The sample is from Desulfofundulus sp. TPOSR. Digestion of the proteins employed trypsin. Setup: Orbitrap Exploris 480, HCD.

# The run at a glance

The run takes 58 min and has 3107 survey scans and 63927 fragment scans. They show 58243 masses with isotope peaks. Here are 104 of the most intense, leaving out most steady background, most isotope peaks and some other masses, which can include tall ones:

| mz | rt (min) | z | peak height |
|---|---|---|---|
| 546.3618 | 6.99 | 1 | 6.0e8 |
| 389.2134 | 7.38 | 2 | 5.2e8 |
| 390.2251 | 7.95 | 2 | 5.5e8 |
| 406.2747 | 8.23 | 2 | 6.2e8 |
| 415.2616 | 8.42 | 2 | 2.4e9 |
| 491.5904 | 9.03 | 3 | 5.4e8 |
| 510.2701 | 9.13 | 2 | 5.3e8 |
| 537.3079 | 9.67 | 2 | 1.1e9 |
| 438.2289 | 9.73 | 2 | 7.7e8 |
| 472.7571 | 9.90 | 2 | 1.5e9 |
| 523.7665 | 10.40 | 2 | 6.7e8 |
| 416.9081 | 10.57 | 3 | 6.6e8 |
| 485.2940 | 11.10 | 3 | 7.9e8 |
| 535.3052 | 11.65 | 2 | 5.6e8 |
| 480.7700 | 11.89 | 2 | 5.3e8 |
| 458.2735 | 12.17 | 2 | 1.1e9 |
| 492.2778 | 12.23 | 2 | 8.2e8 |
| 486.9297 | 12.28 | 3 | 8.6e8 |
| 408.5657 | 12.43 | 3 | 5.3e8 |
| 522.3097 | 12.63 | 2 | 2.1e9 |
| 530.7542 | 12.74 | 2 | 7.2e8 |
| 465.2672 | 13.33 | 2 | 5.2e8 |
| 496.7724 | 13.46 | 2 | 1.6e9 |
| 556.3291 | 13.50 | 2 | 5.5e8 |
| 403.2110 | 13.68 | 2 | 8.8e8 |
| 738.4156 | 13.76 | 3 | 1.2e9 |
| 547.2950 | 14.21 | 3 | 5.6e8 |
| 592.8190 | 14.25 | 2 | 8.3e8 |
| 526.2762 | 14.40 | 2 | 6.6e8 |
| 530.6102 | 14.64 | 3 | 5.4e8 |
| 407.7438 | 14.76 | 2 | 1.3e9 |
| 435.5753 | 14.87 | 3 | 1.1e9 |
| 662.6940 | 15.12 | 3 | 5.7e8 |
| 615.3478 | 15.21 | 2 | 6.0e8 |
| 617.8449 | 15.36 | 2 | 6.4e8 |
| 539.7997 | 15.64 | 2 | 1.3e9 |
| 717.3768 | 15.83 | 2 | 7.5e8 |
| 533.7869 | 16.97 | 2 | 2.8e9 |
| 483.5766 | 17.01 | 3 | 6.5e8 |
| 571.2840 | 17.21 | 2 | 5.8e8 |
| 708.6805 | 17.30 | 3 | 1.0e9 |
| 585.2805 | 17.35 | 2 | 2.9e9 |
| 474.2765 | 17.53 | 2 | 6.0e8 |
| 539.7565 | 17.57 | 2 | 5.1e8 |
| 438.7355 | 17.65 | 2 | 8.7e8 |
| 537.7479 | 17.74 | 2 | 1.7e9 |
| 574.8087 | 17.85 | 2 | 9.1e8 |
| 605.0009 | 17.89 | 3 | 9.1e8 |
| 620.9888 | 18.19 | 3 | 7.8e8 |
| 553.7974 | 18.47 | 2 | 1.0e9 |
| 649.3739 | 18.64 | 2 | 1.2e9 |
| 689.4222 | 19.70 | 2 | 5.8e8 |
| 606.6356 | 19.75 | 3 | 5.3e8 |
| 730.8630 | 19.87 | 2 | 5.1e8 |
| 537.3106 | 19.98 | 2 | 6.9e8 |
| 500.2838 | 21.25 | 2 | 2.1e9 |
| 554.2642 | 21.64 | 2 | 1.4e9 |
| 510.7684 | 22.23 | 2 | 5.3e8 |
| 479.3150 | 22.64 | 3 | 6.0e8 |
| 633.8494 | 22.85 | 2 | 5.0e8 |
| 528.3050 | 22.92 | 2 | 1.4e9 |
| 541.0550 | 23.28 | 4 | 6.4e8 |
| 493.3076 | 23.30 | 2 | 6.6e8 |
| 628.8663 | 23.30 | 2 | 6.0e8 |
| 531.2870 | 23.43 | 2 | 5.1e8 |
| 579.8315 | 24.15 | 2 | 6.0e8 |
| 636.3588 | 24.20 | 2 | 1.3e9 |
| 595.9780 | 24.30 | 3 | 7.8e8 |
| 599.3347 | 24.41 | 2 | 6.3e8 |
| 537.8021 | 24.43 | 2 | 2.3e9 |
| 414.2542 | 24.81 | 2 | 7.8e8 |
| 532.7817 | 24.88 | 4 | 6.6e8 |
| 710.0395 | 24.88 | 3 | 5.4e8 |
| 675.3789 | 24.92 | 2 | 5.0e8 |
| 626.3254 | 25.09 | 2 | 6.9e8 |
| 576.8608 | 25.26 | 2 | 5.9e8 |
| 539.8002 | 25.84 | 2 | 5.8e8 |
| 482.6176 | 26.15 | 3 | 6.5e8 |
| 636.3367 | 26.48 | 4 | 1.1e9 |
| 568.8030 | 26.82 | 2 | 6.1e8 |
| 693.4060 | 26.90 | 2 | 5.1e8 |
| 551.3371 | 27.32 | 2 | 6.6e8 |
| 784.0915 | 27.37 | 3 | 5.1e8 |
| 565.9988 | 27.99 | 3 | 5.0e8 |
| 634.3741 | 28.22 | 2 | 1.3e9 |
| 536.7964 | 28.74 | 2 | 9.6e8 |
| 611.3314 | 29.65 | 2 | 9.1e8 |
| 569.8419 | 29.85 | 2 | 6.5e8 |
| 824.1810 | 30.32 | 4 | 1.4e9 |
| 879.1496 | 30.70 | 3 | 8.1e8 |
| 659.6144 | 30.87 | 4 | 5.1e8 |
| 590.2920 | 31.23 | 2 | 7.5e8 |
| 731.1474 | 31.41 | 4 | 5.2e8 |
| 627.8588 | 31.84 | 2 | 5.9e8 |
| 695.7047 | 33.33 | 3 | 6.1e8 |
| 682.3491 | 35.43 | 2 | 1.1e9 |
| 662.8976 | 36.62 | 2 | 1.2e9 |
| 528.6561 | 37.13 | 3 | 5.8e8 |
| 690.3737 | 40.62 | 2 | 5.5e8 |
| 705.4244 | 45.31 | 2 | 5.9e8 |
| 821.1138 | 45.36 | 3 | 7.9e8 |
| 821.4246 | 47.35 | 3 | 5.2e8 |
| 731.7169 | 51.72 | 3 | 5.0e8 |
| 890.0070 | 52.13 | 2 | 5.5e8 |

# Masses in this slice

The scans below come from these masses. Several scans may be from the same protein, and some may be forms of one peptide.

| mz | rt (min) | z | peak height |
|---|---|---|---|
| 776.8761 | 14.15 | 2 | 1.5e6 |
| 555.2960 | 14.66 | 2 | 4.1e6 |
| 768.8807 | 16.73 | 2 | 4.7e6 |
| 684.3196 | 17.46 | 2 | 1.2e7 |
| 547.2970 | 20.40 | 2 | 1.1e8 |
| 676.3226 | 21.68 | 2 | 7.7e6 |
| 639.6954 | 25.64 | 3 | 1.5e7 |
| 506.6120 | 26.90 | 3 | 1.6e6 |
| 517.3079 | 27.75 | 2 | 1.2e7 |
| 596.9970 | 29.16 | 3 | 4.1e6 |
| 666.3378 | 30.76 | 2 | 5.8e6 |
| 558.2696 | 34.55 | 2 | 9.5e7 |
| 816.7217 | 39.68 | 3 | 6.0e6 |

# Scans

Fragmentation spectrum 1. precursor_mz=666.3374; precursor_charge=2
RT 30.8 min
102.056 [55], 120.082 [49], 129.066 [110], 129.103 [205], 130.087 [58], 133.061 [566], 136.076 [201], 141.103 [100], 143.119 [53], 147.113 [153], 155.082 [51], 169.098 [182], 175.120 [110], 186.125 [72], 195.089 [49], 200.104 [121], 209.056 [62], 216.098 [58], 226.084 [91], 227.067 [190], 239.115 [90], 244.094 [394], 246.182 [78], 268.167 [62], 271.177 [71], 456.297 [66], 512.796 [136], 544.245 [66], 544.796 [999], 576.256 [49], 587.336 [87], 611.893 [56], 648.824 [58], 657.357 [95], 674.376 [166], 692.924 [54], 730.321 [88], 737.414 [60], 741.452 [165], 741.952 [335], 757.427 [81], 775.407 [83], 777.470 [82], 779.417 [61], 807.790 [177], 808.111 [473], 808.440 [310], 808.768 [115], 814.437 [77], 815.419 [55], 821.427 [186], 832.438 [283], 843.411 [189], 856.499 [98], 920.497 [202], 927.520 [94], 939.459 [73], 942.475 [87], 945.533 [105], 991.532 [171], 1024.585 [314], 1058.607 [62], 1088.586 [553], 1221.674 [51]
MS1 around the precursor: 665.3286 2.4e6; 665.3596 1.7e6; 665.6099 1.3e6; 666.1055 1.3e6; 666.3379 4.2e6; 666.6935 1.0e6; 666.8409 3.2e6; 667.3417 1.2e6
Match: DQPAVM(ox)EWLVK (confident, 99%)
Protein: Methyltetrahydrofolate--corrinoid methyltransferase (GFC01_12460, A0A6N7ISZ0, Desulfofundulus thermobenzoicus)
Peak assignments:
147.113 y1
246.182 y2
821.427 y6
920.497 y7
991.532 y8
1088.586 y9
544.796 y9++
244.094 b2
129.103 y1-H2O
130.087 y1-NH3
657.357 y5-NH3
757.427 y6-CH4SO
856.499 y7-CH4SO
1024.585 y9-CH4SO
512.796 y9-CH4SO++
226.084 b2-H2O
227.067 b2-NH3
216.098 a2
268.167 int PAV
544.245 int PAVM(ox)E
102.056 imm(E)

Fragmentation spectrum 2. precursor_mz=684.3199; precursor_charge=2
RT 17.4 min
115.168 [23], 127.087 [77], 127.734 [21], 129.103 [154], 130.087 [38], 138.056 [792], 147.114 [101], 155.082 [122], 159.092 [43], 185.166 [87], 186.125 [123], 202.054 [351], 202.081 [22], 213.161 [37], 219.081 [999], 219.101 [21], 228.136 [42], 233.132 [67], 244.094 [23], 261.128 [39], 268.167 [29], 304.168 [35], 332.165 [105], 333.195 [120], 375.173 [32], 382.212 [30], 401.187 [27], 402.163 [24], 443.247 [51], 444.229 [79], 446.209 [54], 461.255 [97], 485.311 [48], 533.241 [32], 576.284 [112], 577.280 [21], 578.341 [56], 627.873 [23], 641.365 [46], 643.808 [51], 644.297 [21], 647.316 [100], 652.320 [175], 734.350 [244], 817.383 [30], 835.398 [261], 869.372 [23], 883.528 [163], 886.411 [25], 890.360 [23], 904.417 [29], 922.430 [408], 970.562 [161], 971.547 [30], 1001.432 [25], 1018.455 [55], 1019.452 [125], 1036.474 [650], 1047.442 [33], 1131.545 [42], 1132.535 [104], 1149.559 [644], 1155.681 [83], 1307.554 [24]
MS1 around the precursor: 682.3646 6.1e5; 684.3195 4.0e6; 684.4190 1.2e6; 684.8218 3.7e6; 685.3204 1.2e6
Match: AM(ox)INSTSADQWK (confident, 99%)
Protein: Methyltetrahydrofolate--corrinoid methyltransferase (GFC01_12460, A0A6N7ISZ0, Desulfofundulus thermobenzoicus)
Peak assignments:
147.114 y1
333.195 y2
461.255 y3
576.284 y4
647.316 y5
734.350 y6
835.398 y7
922.430 y8
1036.474 y9
1149.559 y10
219.081 b2
332.165 b3
446.209 b4
533.241 b5
129.103 y1-H2O
130.087 y1-NH3
444.229 y3-NH3
817.383 y7-H2O
904.417 y8-H2O
1018.455 y9-H2O
1019.452 y9-NH3
1131.545 y10-H2O
1132.535 y10-NH3
155.082 b2-CH4SO
268.167 b3-CH4SO
382.212 b4-CH4SO
890.360 b9-NH3
304.168 a3
652.320 prec-CH4SO++
202.081 int NS
228.136 int IN
233.132 int M(ox)I-CO
244.094 int DQ
261.128 int M(ox)I
375.173 int M(ox)IN
402.163 int SADQ
159.092 imm(W)

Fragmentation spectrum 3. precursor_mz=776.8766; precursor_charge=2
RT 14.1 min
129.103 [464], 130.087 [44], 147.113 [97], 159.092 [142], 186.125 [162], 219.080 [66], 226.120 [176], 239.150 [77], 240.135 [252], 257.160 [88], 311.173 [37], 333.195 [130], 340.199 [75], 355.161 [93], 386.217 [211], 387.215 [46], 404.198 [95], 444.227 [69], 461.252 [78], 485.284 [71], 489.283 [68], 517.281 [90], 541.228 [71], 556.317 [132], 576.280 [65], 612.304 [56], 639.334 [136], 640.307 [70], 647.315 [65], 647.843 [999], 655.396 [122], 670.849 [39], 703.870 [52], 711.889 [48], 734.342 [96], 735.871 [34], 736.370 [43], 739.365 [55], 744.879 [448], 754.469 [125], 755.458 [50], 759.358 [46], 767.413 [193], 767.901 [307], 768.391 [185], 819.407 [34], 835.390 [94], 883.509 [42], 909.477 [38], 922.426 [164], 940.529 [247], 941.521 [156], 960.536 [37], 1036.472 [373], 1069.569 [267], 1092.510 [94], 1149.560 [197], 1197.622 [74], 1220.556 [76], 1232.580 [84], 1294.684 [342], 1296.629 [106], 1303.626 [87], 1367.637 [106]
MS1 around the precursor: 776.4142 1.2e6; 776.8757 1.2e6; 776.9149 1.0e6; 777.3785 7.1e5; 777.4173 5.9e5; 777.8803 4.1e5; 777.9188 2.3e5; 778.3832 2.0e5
Compared with scan 2, this peptide measures about 185.11 Da heavier. Recurring here: scan 2's y3, y4, y5, y6, y7, y8, y9 and y10. Shifted by that mass: scan 2's b2 to 404.198 (b4 here), b3 to 517.281 (b5 here).
Match: GKAM(ox)INSTSADQWK (confident, 99%)
Protein: Methyltetrahydrofolate--corrinoid methyltransferase (GFC01_12460, A0A6N7ISZ0, Desulfofundulus thermobenzoicus)
Peak assignments:
147.113 y1
333.195 y2
461.252 y3
576.280 y4
647.315 y5
734.342 y6
835.390 y7
922.426 y8
1036.472 y9
1149.560 y10
1367.637 y12
186.125 b2
257.160 b3
404.198 b4
517.281 b5
819.407 b8
1092.510 b11
1220.556 b12
129.103 y1-H2O
130.087 y1-NH3
444.227 y3-NH3
1303.626 y12-CH4SO
739.365 y13-H2O++
239.150 b3-H2O
240.135 b3-NH3
340.199 b4-CH4SO
744.879 prec-CH4SO++
159.092 imm(W)
Apparently also in the isolation window: EKPQEGEVVAVGPGR/2 at m/z 776.41, with y4 386.217, y5 485.284, y6 556.317, b5 612.304, y10 940.529, y11 1069.569, y12 1197.622, y13 1294.684

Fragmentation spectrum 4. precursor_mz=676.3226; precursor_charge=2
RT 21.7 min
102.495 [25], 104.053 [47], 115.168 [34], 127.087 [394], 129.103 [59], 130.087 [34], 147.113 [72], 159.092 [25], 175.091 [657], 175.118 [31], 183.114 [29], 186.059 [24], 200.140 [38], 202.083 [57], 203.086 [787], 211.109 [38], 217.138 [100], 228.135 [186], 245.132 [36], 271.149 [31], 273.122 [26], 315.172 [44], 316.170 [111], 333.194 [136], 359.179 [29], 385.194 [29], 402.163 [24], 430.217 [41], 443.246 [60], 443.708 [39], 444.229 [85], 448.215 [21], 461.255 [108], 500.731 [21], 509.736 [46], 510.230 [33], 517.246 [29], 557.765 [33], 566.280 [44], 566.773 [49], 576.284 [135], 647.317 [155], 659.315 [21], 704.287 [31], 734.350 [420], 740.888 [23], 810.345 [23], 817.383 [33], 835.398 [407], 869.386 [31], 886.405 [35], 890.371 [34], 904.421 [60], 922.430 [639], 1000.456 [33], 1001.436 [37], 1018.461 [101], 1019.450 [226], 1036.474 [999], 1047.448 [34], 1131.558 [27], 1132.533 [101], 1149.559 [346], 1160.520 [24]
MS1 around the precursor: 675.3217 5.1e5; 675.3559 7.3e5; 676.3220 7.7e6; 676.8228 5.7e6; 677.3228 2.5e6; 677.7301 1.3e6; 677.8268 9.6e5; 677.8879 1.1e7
Against scan 2, this peptide measures about 15.99 Da lighter. Recurring here: scan 2's y3, y4, y5, y6, y7, y8, y9 and y10. Moved by the same mass: scan 2's b2 to 203.086, b3 to 316.170, b4 to 430.217, b5 to 517.246.
Match: AMINSTSADQWK (confident, 99%)
Protein: Methyltetrahydrofolate--corrinoid methyltransferase (GFC01_12460, A0A6N7ISZ0, Desulfofundulus thermobenzoicus)
Peak assignments:
147.113 y1
333.194 y2
461.255 y3
576.284 y4
647.317 y5
734.350 y6
835.398 y7
922.430 y8
1036.474 y9
1149.559 y10
203.086 b2
316.170 b3
430.217 b4
517.246 b5
1019.450 b10
129.103 y1-H2O
130.087 y1-NH3
444.229 y3-NH3
817.383 y7-H2O
904.421 y8-H2O
1018.461 y9-H2O
509.736 y9-H2O++
510.230 y9-NH3++
1131.558 y10-H2O
1132.533 y10-NH3
566.280 y10-H2O++
566.773 y10-NH3++
1001.436 b10-H2O
175.091 a2
200.140 int IN-CO
202.083 int NS
217.138 int MI-CO
228.135 int IN
245.132 int MI
359.179 int MIN
402.163 int SADQ
104.053 imm(M)
159.092 imm(W)

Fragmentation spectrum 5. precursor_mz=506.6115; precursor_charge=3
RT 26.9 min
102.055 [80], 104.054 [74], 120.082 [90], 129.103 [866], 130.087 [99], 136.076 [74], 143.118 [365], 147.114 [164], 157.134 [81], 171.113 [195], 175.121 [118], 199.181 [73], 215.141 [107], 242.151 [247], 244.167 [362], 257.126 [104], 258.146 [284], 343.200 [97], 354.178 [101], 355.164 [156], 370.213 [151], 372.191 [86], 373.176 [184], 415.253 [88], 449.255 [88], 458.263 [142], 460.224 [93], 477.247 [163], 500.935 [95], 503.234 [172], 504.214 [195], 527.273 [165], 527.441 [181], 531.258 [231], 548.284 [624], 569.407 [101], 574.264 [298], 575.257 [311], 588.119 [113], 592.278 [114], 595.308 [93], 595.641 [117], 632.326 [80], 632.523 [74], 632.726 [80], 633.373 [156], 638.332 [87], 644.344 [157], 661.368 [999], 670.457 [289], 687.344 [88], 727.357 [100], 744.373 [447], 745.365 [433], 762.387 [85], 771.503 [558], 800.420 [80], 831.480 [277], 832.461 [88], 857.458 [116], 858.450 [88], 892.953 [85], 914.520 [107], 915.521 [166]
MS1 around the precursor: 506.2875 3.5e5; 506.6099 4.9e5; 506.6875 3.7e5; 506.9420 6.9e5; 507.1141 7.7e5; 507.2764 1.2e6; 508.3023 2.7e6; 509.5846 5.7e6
Match: KYNAAIIGLAMNE(-h2o)K (fairly confident, 90%)
Protein: Methyltetrahydrofolate--corrinoid methyltransferase (GFC01_12460, A0A6N7ISZ0, Desulfofundulus thermobenzoicus)
Peak assignments:
147.114 y1
258.146 y2
372.191 y3
503.234 y4
574.264 y5
687.344 y6
744.373 y7
857.458 y8
477.247 b4
548.284 b5
661.368 b6
831.480 b8
129.103 y1-H2O
130.087 y1-NH3
354.178 y3-H2O
355.164 y3-NH3
727.357 y7-NH3
460.224 b4-NH3
531.258 b5-NH3
644.344 b6-NH3
449.255 a4
633.373 a6
500.935 prec-NH3+++
143.118 int IG-CO
171.113 int IG
242.151 int GLA
257.126 int NAA
104.054 imm(M)
136.076 imm(Y)

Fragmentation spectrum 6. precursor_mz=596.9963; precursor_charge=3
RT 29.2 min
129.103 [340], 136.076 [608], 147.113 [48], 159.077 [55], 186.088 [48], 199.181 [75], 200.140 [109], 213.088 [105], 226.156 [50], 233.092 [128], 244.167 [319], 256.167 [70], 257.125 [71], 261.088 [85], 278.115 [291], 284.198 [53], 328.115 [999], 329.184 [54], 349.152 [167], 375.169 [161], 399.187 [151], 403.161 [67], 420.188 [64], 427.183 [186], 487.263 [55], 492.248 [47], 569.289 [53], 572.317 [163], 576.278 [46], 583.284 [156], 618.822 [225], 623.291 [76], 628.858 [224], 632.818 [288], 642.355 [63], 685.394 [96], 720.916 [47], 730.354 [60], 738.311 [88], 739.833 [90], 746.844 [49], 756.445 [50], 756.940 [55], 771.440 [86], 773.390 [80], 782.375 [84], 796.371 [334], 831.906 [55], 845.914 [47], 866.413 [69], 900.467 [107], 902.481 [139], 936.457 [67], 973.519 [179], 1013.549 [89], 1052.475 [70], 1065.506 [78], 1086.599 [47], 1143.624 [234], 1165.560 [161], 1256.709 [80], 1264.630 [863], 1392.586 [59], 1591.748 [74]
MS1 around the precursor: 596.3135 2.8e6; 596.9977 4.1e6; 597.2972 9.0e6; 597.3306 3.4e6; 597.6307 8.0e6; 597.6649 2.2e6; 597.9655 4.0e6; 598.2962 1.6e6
Match: YNAAIIGLAMNEKGVPK (confident, 99%)
Protein: Methyltetrahydrofolate--corrinoid methyltransferase (GFC01_12460, A0A6N7ISZ0, Desulfofundulus thermobenzoicus)
Peak assignments:
147.113 y1
244.167 y2
771.440 y7
902.481 y8
973.519 y9
487.263 y9++
1086.599 y10
1143.624 y11
572.317 y11++
1256.709 y12
628.858 y12++
685.394 y13++
720.916 y14++
756.445 y15++
278.115 b2
349.152 b3
420.188 b4
129.103 y1-H2O
226.156 y2-H2O
256.167 y5-NH3++
261.088 b2-NH3
403.161 b4-NH3
257.125 int NAA
284.198 int IIG
136.076 imm(Y)

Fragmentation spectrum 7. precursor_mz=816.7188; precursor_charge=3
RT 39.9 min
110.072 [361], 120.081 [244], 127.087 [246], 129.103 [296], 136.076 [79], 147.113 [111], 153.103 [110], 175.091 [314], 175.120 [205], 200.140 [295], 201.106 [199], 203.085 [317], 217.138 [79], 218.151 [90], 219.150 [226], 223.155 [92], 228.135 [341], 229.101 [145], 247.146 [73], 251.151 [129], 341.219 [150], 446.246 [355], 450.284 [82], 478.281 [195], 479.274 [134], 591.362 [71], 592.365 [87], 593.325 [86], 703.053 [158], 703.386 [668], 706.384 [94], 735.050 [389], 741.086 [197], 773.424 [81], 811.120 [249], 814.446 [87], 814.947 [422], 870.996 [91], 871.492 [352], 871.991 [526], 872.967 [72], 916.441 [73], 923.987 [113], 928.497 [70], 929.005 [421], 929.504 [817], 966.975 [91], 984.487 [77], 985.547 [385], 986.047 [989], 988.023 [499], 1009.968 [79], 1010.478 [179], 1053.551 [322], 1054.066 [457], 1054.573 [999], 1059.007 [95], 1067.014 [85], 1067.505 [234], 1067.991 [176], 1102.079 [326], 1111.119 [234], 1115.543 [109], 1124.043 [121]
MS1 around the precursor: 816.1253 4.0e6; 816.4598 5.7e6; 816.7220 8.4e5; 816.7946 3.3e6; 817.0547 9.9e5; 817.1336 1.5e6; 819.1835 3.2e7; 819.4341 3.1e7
Match: AMINSTSADQWKMDIYFPMAK (fairly confident, 90%)
Protein: Methyltetrahydrofolate--corrinoid methyltransferase (GFC01_12460, A0A6N7ISZ0, Desulfofundulus thermobenzoicus)
Peak assignments:
147.113 y1
218.151 y2
446.246 y4
984.487 y8
1115.543 y9
1009.968 y17++
1067.014 y18++
203.085 b2
129.103 y1-H2O
200.140 y2-H2O
175.091 a2
120.081 imm(F)
136.076 imm(Y)
1010.478 y17++ 13C

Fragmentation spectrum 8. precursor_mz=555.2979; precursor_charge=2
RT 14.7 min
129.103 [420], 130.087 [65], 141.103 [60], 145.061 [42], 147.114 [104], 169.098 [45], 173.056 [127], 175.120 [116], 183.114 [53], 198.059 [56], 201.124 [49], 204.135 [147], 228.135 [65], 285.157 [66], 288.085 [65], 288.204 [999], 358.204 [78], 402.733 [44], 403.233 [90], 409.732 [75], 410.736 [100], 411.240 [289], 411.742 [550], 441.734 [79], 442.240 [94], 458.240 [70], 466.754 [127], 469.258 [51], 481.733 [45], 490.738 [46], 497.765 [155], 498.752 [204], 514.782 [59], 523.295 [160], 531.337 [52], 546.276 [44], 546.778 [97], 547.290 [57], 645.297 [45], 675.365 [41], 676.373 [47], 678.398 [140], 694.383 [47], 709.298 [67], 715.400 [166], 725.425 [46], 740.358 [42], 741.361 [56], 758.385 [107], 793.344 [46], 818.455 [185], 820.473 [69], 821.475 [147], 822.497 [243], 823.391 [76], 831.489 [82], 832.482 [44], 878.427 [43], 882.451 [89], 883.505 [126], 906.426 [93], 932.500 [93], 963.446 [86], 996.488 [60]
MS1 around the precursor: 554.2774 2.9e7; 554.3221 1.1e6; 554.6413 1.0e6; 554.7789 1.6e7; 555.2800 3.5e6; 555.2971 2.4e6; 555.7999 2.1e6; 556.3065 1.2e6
Match: INGM(ox)FKDIR (fairly confident, 90%)
Protein: Methyltetrahydrofolate--corrinoid methyltransferase (GFC01_12460, A0A6N7ISZ0, Desulfofundulus thermobenzoicus)
Peak assignments:
175.120 y1
288.204 y2
403.233 y3
678.398 y5
882.451 y7
441.734 y7++
996.488 y8
498.752 y8++
228.135 b2
285.157 b3
818.455 y7-CH4SO
409.732 y7-CH4SO++
932.500 y8-CH4SO
466.754 y8-CH4SO++
758.385 b7-CH4SO
523.295 prec-CH4SO++
546.778 prec-NH3++

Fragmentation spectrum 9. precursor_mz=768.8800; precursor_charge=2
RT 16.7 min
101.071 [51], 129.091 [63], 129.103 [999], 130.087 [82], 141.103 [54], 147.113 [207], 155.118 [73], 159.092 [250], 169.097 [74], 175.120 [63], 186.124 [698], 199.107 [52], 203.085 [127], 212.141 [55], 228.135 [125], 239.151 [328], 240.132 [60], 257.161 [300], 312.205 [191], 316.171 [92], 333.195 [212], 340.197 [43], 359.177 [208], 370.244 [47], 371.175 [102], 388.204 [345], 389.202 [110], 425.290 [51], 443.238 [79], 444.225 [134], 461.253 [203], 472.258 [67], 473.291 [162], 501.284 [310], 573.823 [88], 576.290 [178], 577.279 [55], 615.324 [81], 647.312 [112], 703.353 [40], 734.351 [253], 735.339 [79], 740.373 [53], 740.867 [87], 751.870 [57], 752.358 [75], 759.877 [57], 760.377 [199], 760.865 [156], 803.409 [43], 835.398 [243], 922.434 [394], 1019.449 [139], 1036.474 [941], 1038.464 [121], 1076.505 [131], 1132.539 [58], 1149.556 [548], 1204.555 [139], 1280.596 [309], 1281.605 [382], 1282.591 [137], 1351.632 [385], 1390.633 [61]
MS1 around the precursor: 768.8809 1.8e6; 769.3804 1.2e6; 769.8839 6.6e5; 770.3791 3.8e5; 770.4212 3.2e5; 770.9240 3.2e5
Relative to scan 3, the neutral mass is about 15.99 Da lighter. Recurring here: that scan's y2, y3, y5, y6, y7, y8, y9 and y10. Moved by the same mass: scan 3's b4 to 388.204, b5 to 501.284, b8 to 803.409, b11 to 1076.505, b12 to 1204.555.
Match: GKAMINSTSADQWK (confident, 99%)
Protein: Methyltetrahydrofolate--corrinoid methyltransferase (GFC01_12460, A0A6N7ISZ0, Desulfofundulus thermobenzoicus)
Peak assignments:
147.113 y1
333.195 y2
461.253 y3
647.312 y5
734.351 y6
835.398 y7
922.434 y8
1036.474 y9
1149.556 y10
1280.596 y11
1351.632 y12
740.373 y13++
186.124 b2
257.161 b3
388.204 b4
501.284 b5
615.324 b6
803.409 b8
1076.505 b11
1204.555 b12
1390.633 b13
129.103 y1-H2O
130.087 y1-NH3
316.171 y2-NH3
443.238 y3-H2O
444.225 y3-NH3
1019.449 y9-NH3
1132.539 y10-NH3
169.097 b2-NH3
239.151 b3-H2O
240.132 b3-NH3
371.175 b4-NH3
473.291 a5
759.877 prec-H2O++
760.377 prec-NH3++
203.085 int AM
228.135 int IN
359.177 int MIN
101.071 imm(Q)
159.092 imm(W)
1281.605 y11 13C

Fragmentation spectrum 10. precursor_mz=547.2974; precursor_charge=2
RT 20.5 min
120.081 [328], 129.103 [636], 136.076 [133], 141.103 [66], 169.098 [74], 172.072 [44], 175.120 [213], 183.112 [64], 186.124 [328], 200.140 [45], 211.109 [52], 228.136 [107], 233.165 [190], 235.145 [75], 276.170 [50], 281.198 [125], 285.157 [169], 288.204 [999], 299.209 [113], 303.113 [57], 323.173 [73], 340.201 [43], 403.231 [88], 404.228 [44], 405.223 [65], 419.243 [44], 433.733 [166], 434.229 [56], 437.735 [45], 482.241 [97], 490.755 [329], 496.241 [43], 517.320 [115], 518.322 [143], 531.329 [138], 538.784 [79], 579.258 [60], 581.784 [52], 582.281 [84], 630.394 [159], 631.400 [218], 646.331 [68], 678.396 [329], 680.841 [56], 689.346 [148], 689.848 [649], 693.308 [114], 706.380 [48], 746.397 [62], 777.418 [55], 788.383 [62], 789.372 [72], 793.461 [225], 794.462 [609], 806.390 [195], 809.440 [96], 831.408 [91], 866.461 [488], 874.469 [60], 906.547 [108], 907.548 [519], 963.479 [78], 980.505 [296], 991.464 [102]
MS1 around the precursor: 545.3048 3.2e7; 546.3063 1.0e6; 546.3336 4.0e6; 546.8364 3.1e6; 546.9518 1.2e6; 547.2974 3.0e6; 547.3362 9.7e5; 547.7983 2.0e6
Compared with scan 8, this peptide measures about 16.00 Da lighter. The peaks in common include that scan's b2, b3, y1, y2, y3 and y5. Shifted by that mass, divided by the ion's charge: that scan's y7 to 866.461, y7++ to 433.733, y8 to 980.505, y8++ to 490.755.
Match: INGMFKDIR (confident, 99%)
Protein: Methyltetrahydrofolate--corrinoid methyltransferase (GFC01_12460, A0A6N7ISZ0, Desulfofundulus thermobenzoicus)
Peak assignments:
175.120 y1
288.204 y2
403.231 y3
531.329 y4
678.396 y5
809.440 y6
405.223 y6++
866.461 y7
433.733 y7++
980.505 y8
490.755 y8++
228.136 b2
285.157 b3
806.390 b7
963.479 y8-NH3
482.241 y8-NH3++
211.109 b2-NH3
788.383 b7-H2O
789.372 b7-NH3
200.140 a2
538.784 prec-NH3++
172.072 int NG
276.170 int FK
303.113 int NGM
120.081 imm(F)

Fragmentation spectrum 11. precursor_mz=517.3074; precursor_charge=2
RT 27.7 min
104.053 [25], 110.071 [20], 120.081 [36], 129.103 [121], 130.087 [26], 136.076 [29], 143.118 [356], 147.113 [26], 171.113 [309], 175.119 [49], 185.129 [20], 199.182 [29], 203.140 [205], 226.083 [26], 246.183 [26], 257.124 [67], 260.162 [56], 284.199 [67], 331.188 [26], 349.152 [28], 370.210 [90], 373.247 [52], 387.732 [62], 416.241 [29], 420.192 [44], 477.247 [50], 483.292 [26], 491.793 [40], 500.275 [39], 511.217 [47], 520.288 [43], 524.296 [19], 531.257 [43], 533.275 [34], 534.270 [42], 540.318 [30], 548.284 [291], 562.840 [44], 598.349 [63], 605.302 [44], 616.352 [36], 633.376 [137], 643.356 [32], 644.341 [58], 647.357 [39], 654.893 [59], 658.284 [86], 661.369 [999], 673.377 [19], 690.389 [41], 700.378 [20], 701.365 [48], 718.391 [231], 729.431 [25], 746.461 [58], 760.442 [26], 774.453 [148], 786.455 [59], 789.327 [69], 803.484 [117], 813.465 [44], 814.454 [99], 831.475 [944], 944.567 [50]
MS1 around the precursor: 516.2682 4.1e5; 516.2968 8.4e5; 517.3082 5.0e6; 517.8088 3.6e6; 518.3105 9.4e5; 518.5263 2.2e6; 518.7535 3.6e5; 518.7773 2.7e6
Relative to scan 5, the neutral mass is about 484.21 Da lighter. Shared peaks include that scan's b4, b5, b6 and b8. Moved by the same mass: scan 5's y7 to 260.162 (y3 here), y8 to 373.247 (y4 here).
Match: KYNAAIIGLA (confident, 99%)
Protein: Methyltetrahydrofolate--corrinoid methyltransferase (GFC01_12460, A0A6N7ISZ0, Desulfofundulus thermobenzoicus)
Peak assignments:
203.140 y2
260.162 y3
373.247 y4
477.247 b4
548.284 b5
661.369 b6
331.188 b6++
774.453 b7
387.732 b7++
831.475 b8
416.241 b8++
944.567 b9
185.129 y2-H2O
531.257 b5-NH3
643.356 b6-H2O
644.341 b6-NH3
813.465 b8-H2O
814.454 b8-NH3
520.288 a5
633.376 a6
746.461 a7
803.484 a8
143.118 int IG-CO
171.113 int IG
257.124 int NAA
284.199 int IIG
349.152 int YNA
370.210 int NAAI
420.192 int YNAA
136.076 imm(Y)

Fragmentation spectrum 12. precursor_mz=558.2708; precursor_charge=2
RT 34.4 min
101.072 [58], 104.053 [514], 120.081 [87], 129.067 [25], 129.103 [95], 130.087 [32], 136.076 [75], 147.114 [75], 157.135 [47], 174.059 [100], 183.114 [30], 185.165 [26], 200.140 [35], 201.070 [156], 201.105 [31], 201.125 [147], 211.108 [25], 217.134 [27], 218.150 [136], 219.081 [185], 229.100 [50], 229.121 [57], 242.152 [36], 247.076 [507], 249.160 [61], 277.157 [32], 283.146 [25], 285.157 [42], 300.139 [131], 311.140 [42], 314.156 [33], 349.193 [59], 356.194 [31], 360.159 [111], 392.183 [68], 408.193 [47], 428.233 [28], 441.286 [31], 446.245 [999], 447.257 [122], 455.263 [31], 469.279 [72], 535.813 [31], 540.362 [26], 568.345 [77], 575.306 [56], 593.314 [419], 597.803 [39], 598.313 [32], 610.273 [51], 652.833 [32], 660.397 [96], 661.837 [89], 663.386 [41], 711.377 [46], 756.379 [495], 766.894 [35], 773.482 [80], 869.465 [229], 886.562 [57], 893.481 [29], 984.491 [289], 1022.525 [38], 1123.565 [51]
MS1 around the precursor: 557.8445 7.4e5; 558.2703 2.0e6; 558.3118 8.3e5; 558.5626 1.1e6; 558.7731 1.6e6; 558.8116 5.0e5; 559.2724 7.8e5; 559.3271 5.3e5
Compared with scan 7, this peptide measures about 1332.61 Da lighter. Shared peaks include that scan's y1, y2, y4 and y8.
Match: MDIYFPMAK (confident, 99%)
Protein: Methyltetrahydrofolate--corrinoid methyltransferase (GFC01_12460, A0A6N7ISZ0, Desulfofundulus thermobenzoicus)
Peak assignments:
147.114 y1
218.150 y2
349.193 y3
446.245 y4
593.314 y5
756.379 y6
869.465 y7
984.491 y8
247.076 b2
360.159 b3
129.103 y1-H2O
130.087 y1-NH3
200.140 y2-H2O
201.125 y2-NH3
428.233 y4-H2O
219.081 a2
201.105 int PM-CO
229.100 int PM
229.121 int DI
249.160 int IY-CO
277.157 int IY
283.146 int YF-CO
300.139 int PMA
311.140 int YF
392.183 int DIY
408.193 int YFP
104.053 imm(M)
120.081 imm(F)
136.076 imm(Y)
Apparently also in the isolation window: LAGGVAVIQVGAATETEMKEKK/4 at m/z 558.31, with b3 242.152, b6 469.279, b7 568.345, y5 663.386, y7 893.481, y8 1022.525, y9 1123.565

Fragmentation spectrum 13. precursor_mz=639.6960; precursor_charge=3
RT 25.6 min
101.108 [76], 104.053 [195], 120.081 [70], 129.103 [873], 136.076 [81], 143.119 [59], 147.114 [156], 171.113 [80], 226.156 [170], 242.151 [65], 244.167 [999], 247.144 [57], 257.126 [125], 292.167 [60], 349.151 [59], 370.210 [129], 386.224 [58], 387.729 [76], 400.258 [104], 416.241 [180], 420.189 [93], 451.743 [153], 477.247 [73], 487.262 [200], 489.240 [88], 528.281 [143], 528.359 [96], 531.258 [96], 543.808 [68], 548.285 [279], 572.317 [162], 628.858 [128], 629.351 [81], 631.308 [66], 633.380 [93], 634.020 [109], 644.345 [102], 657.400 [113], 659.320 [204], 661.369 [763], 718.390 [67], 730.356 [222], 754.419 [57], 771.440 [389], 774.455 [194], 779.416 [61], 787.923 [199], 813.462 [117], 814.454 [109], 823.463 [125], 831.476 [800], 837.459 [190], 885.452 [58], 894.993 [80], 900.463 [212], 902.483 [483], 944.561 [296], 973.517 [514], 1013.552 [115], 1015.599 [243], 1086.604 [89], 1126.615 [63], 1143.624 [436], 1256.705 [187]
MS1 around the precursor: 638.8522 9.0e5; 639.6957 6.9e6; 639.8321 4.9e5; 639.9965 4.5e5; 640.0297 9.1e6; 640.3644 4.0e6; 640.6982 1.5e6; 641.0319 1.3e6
Relative to scan 6, this peptide measures about 128.10 Da heavier. Shared peaks include scan 6's y8, y9, y9++, y10, y11, y11++, y12 and y12++. Shifted by that mass: that scan's b3 to 477.247 (b4 here), b4 to 548.285 (b5 here).
Match: KYNAAIIGLAMNEKGVPK (confident, 99%)
Protein: Methyltetrahydrofolate--corrinoid methyltransferase (GFC01_12460, A0A6N7ISZ0, Desulfofundulus thermobenzoicus)
Peak assignments:
147.114 y1
244.167 y2
400.258 y4
657.400 y6
771.440 y7
386.224 y7++
902.483 y8
451.743 y8++
973.517 y9
487.262 y9++
1086.604 y10
543.808 y10++
1143.624 y11
572.317 y11++
1256.705 y12
628.858 y12++
813.462 y16++
894.993 y17++
292.167 b2
477.247 b4
548.285 b5
661.369 b6
774.455 b7
387.729 b7++
831.476 b8
416.241 b8++
944.561 b9
1015.599 b10
787.923 b15++
837.459 b16++
129.103 y1-H2O
226.156 y2-H2O
754.419 y7-NH3
885.452 y8-NH3
531.258 b5-NH3
644.345 b6-NH3
814.454 b8-NH3
779.416 b15-NH3++
101.108 a1
634.020 prec-NH3+++
143.119 int IG-CO
171.113 int IG
242.151 int GLA
257.126 int NAA
349.151 int YNA
370.210 int NAAI
420.189 int YNAA
104.053 imm(M)
136.076 imm(Y)

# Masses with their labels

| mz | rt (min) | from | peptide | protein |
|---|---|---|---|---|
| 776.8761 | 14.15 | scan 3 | GKAM(ox)INSTSADQWK | Methyltetrahydrofolate--corrinoid methyltransferase (A0A6N7ISZ0) |
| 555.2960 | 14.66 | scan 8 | INGM(ox)FKDIR | Methyltetrahydrofolate--corrinoid methyltransferase (A0A6N7ISZ0) |
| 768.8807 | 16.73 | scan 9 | GKAMINSTSADQWK | Methyltetrahydrofolate--corrinoid methyltransferase (A0A6N7ISZ0) |
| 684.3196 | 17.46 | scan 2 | AM(ox)INSTSADQWK | Methyltetrahydrofolate--corrinoid methyltransferase (A0A6N7ISZ0) |
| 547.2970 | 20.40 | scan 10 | INGMFKDIR | Methyltetrahydrofolate--corrinoid methyltransferase (A0A6N7ISZ0) |
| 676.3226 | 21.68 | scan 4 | AMINSTSADQWK | Methyltetrahydrofolate--corrinoid methyltransferase (A0A6N7ISZ0) |
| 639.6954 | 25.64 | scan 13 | KYNAAIIGLAMNEKGVPK | Methyltetrahydrofolate--corrinoid methyltransferase (A0A6N7ISZ0) |
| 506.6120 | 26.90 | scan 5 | KYNAAIIGLAMNE(-h2o)K | Methyltetrahydrofolate--corrinoid methyltransferase (A0A6N7ISZ0) |
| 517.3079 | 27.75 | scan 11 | KYNAAIIGLA | Methyltetrahydrofolate--corrinoid methyltransferase (A0A6N7ISZ0) |
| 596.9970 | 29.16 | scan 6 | YNAAIIGLAMNEKGVPK | Methyltetrahydrofolate--corrinoid methyltransferase (A0A6N7ISZ0) |
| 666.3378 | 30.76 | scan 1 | DQPAVM(ox)EWLVK | Methyltetrahydrofolate--corrinoid methyltransferase (A0A6N7ISZ0) |
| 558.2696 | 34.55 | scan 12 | MDIYFPMAK | Methyltetrahydrofolate--corrinoid methyltransferase (A0A6N7ISZ0) |
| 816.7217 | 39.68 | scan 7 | AMINSTSADQWKMDIYFPMAK | Methyltetrahydrofolate--corrinoid methyltransferase (A0A6N7ISZ0) |

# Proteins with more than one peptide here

- Scans 1, 2, 3, 4, 5, 6, 7, 8, 9, 10, 11, 12 and 13: 10 peptides of Methyltetrahydrofolate--corrinoid methyltransferase (GFC01_12460, A0A6N7ISZ0, Desulfofundulus thermobenzoicus). These scans cover residues 8-16, 54-64 and 93-133 of its 264 residues.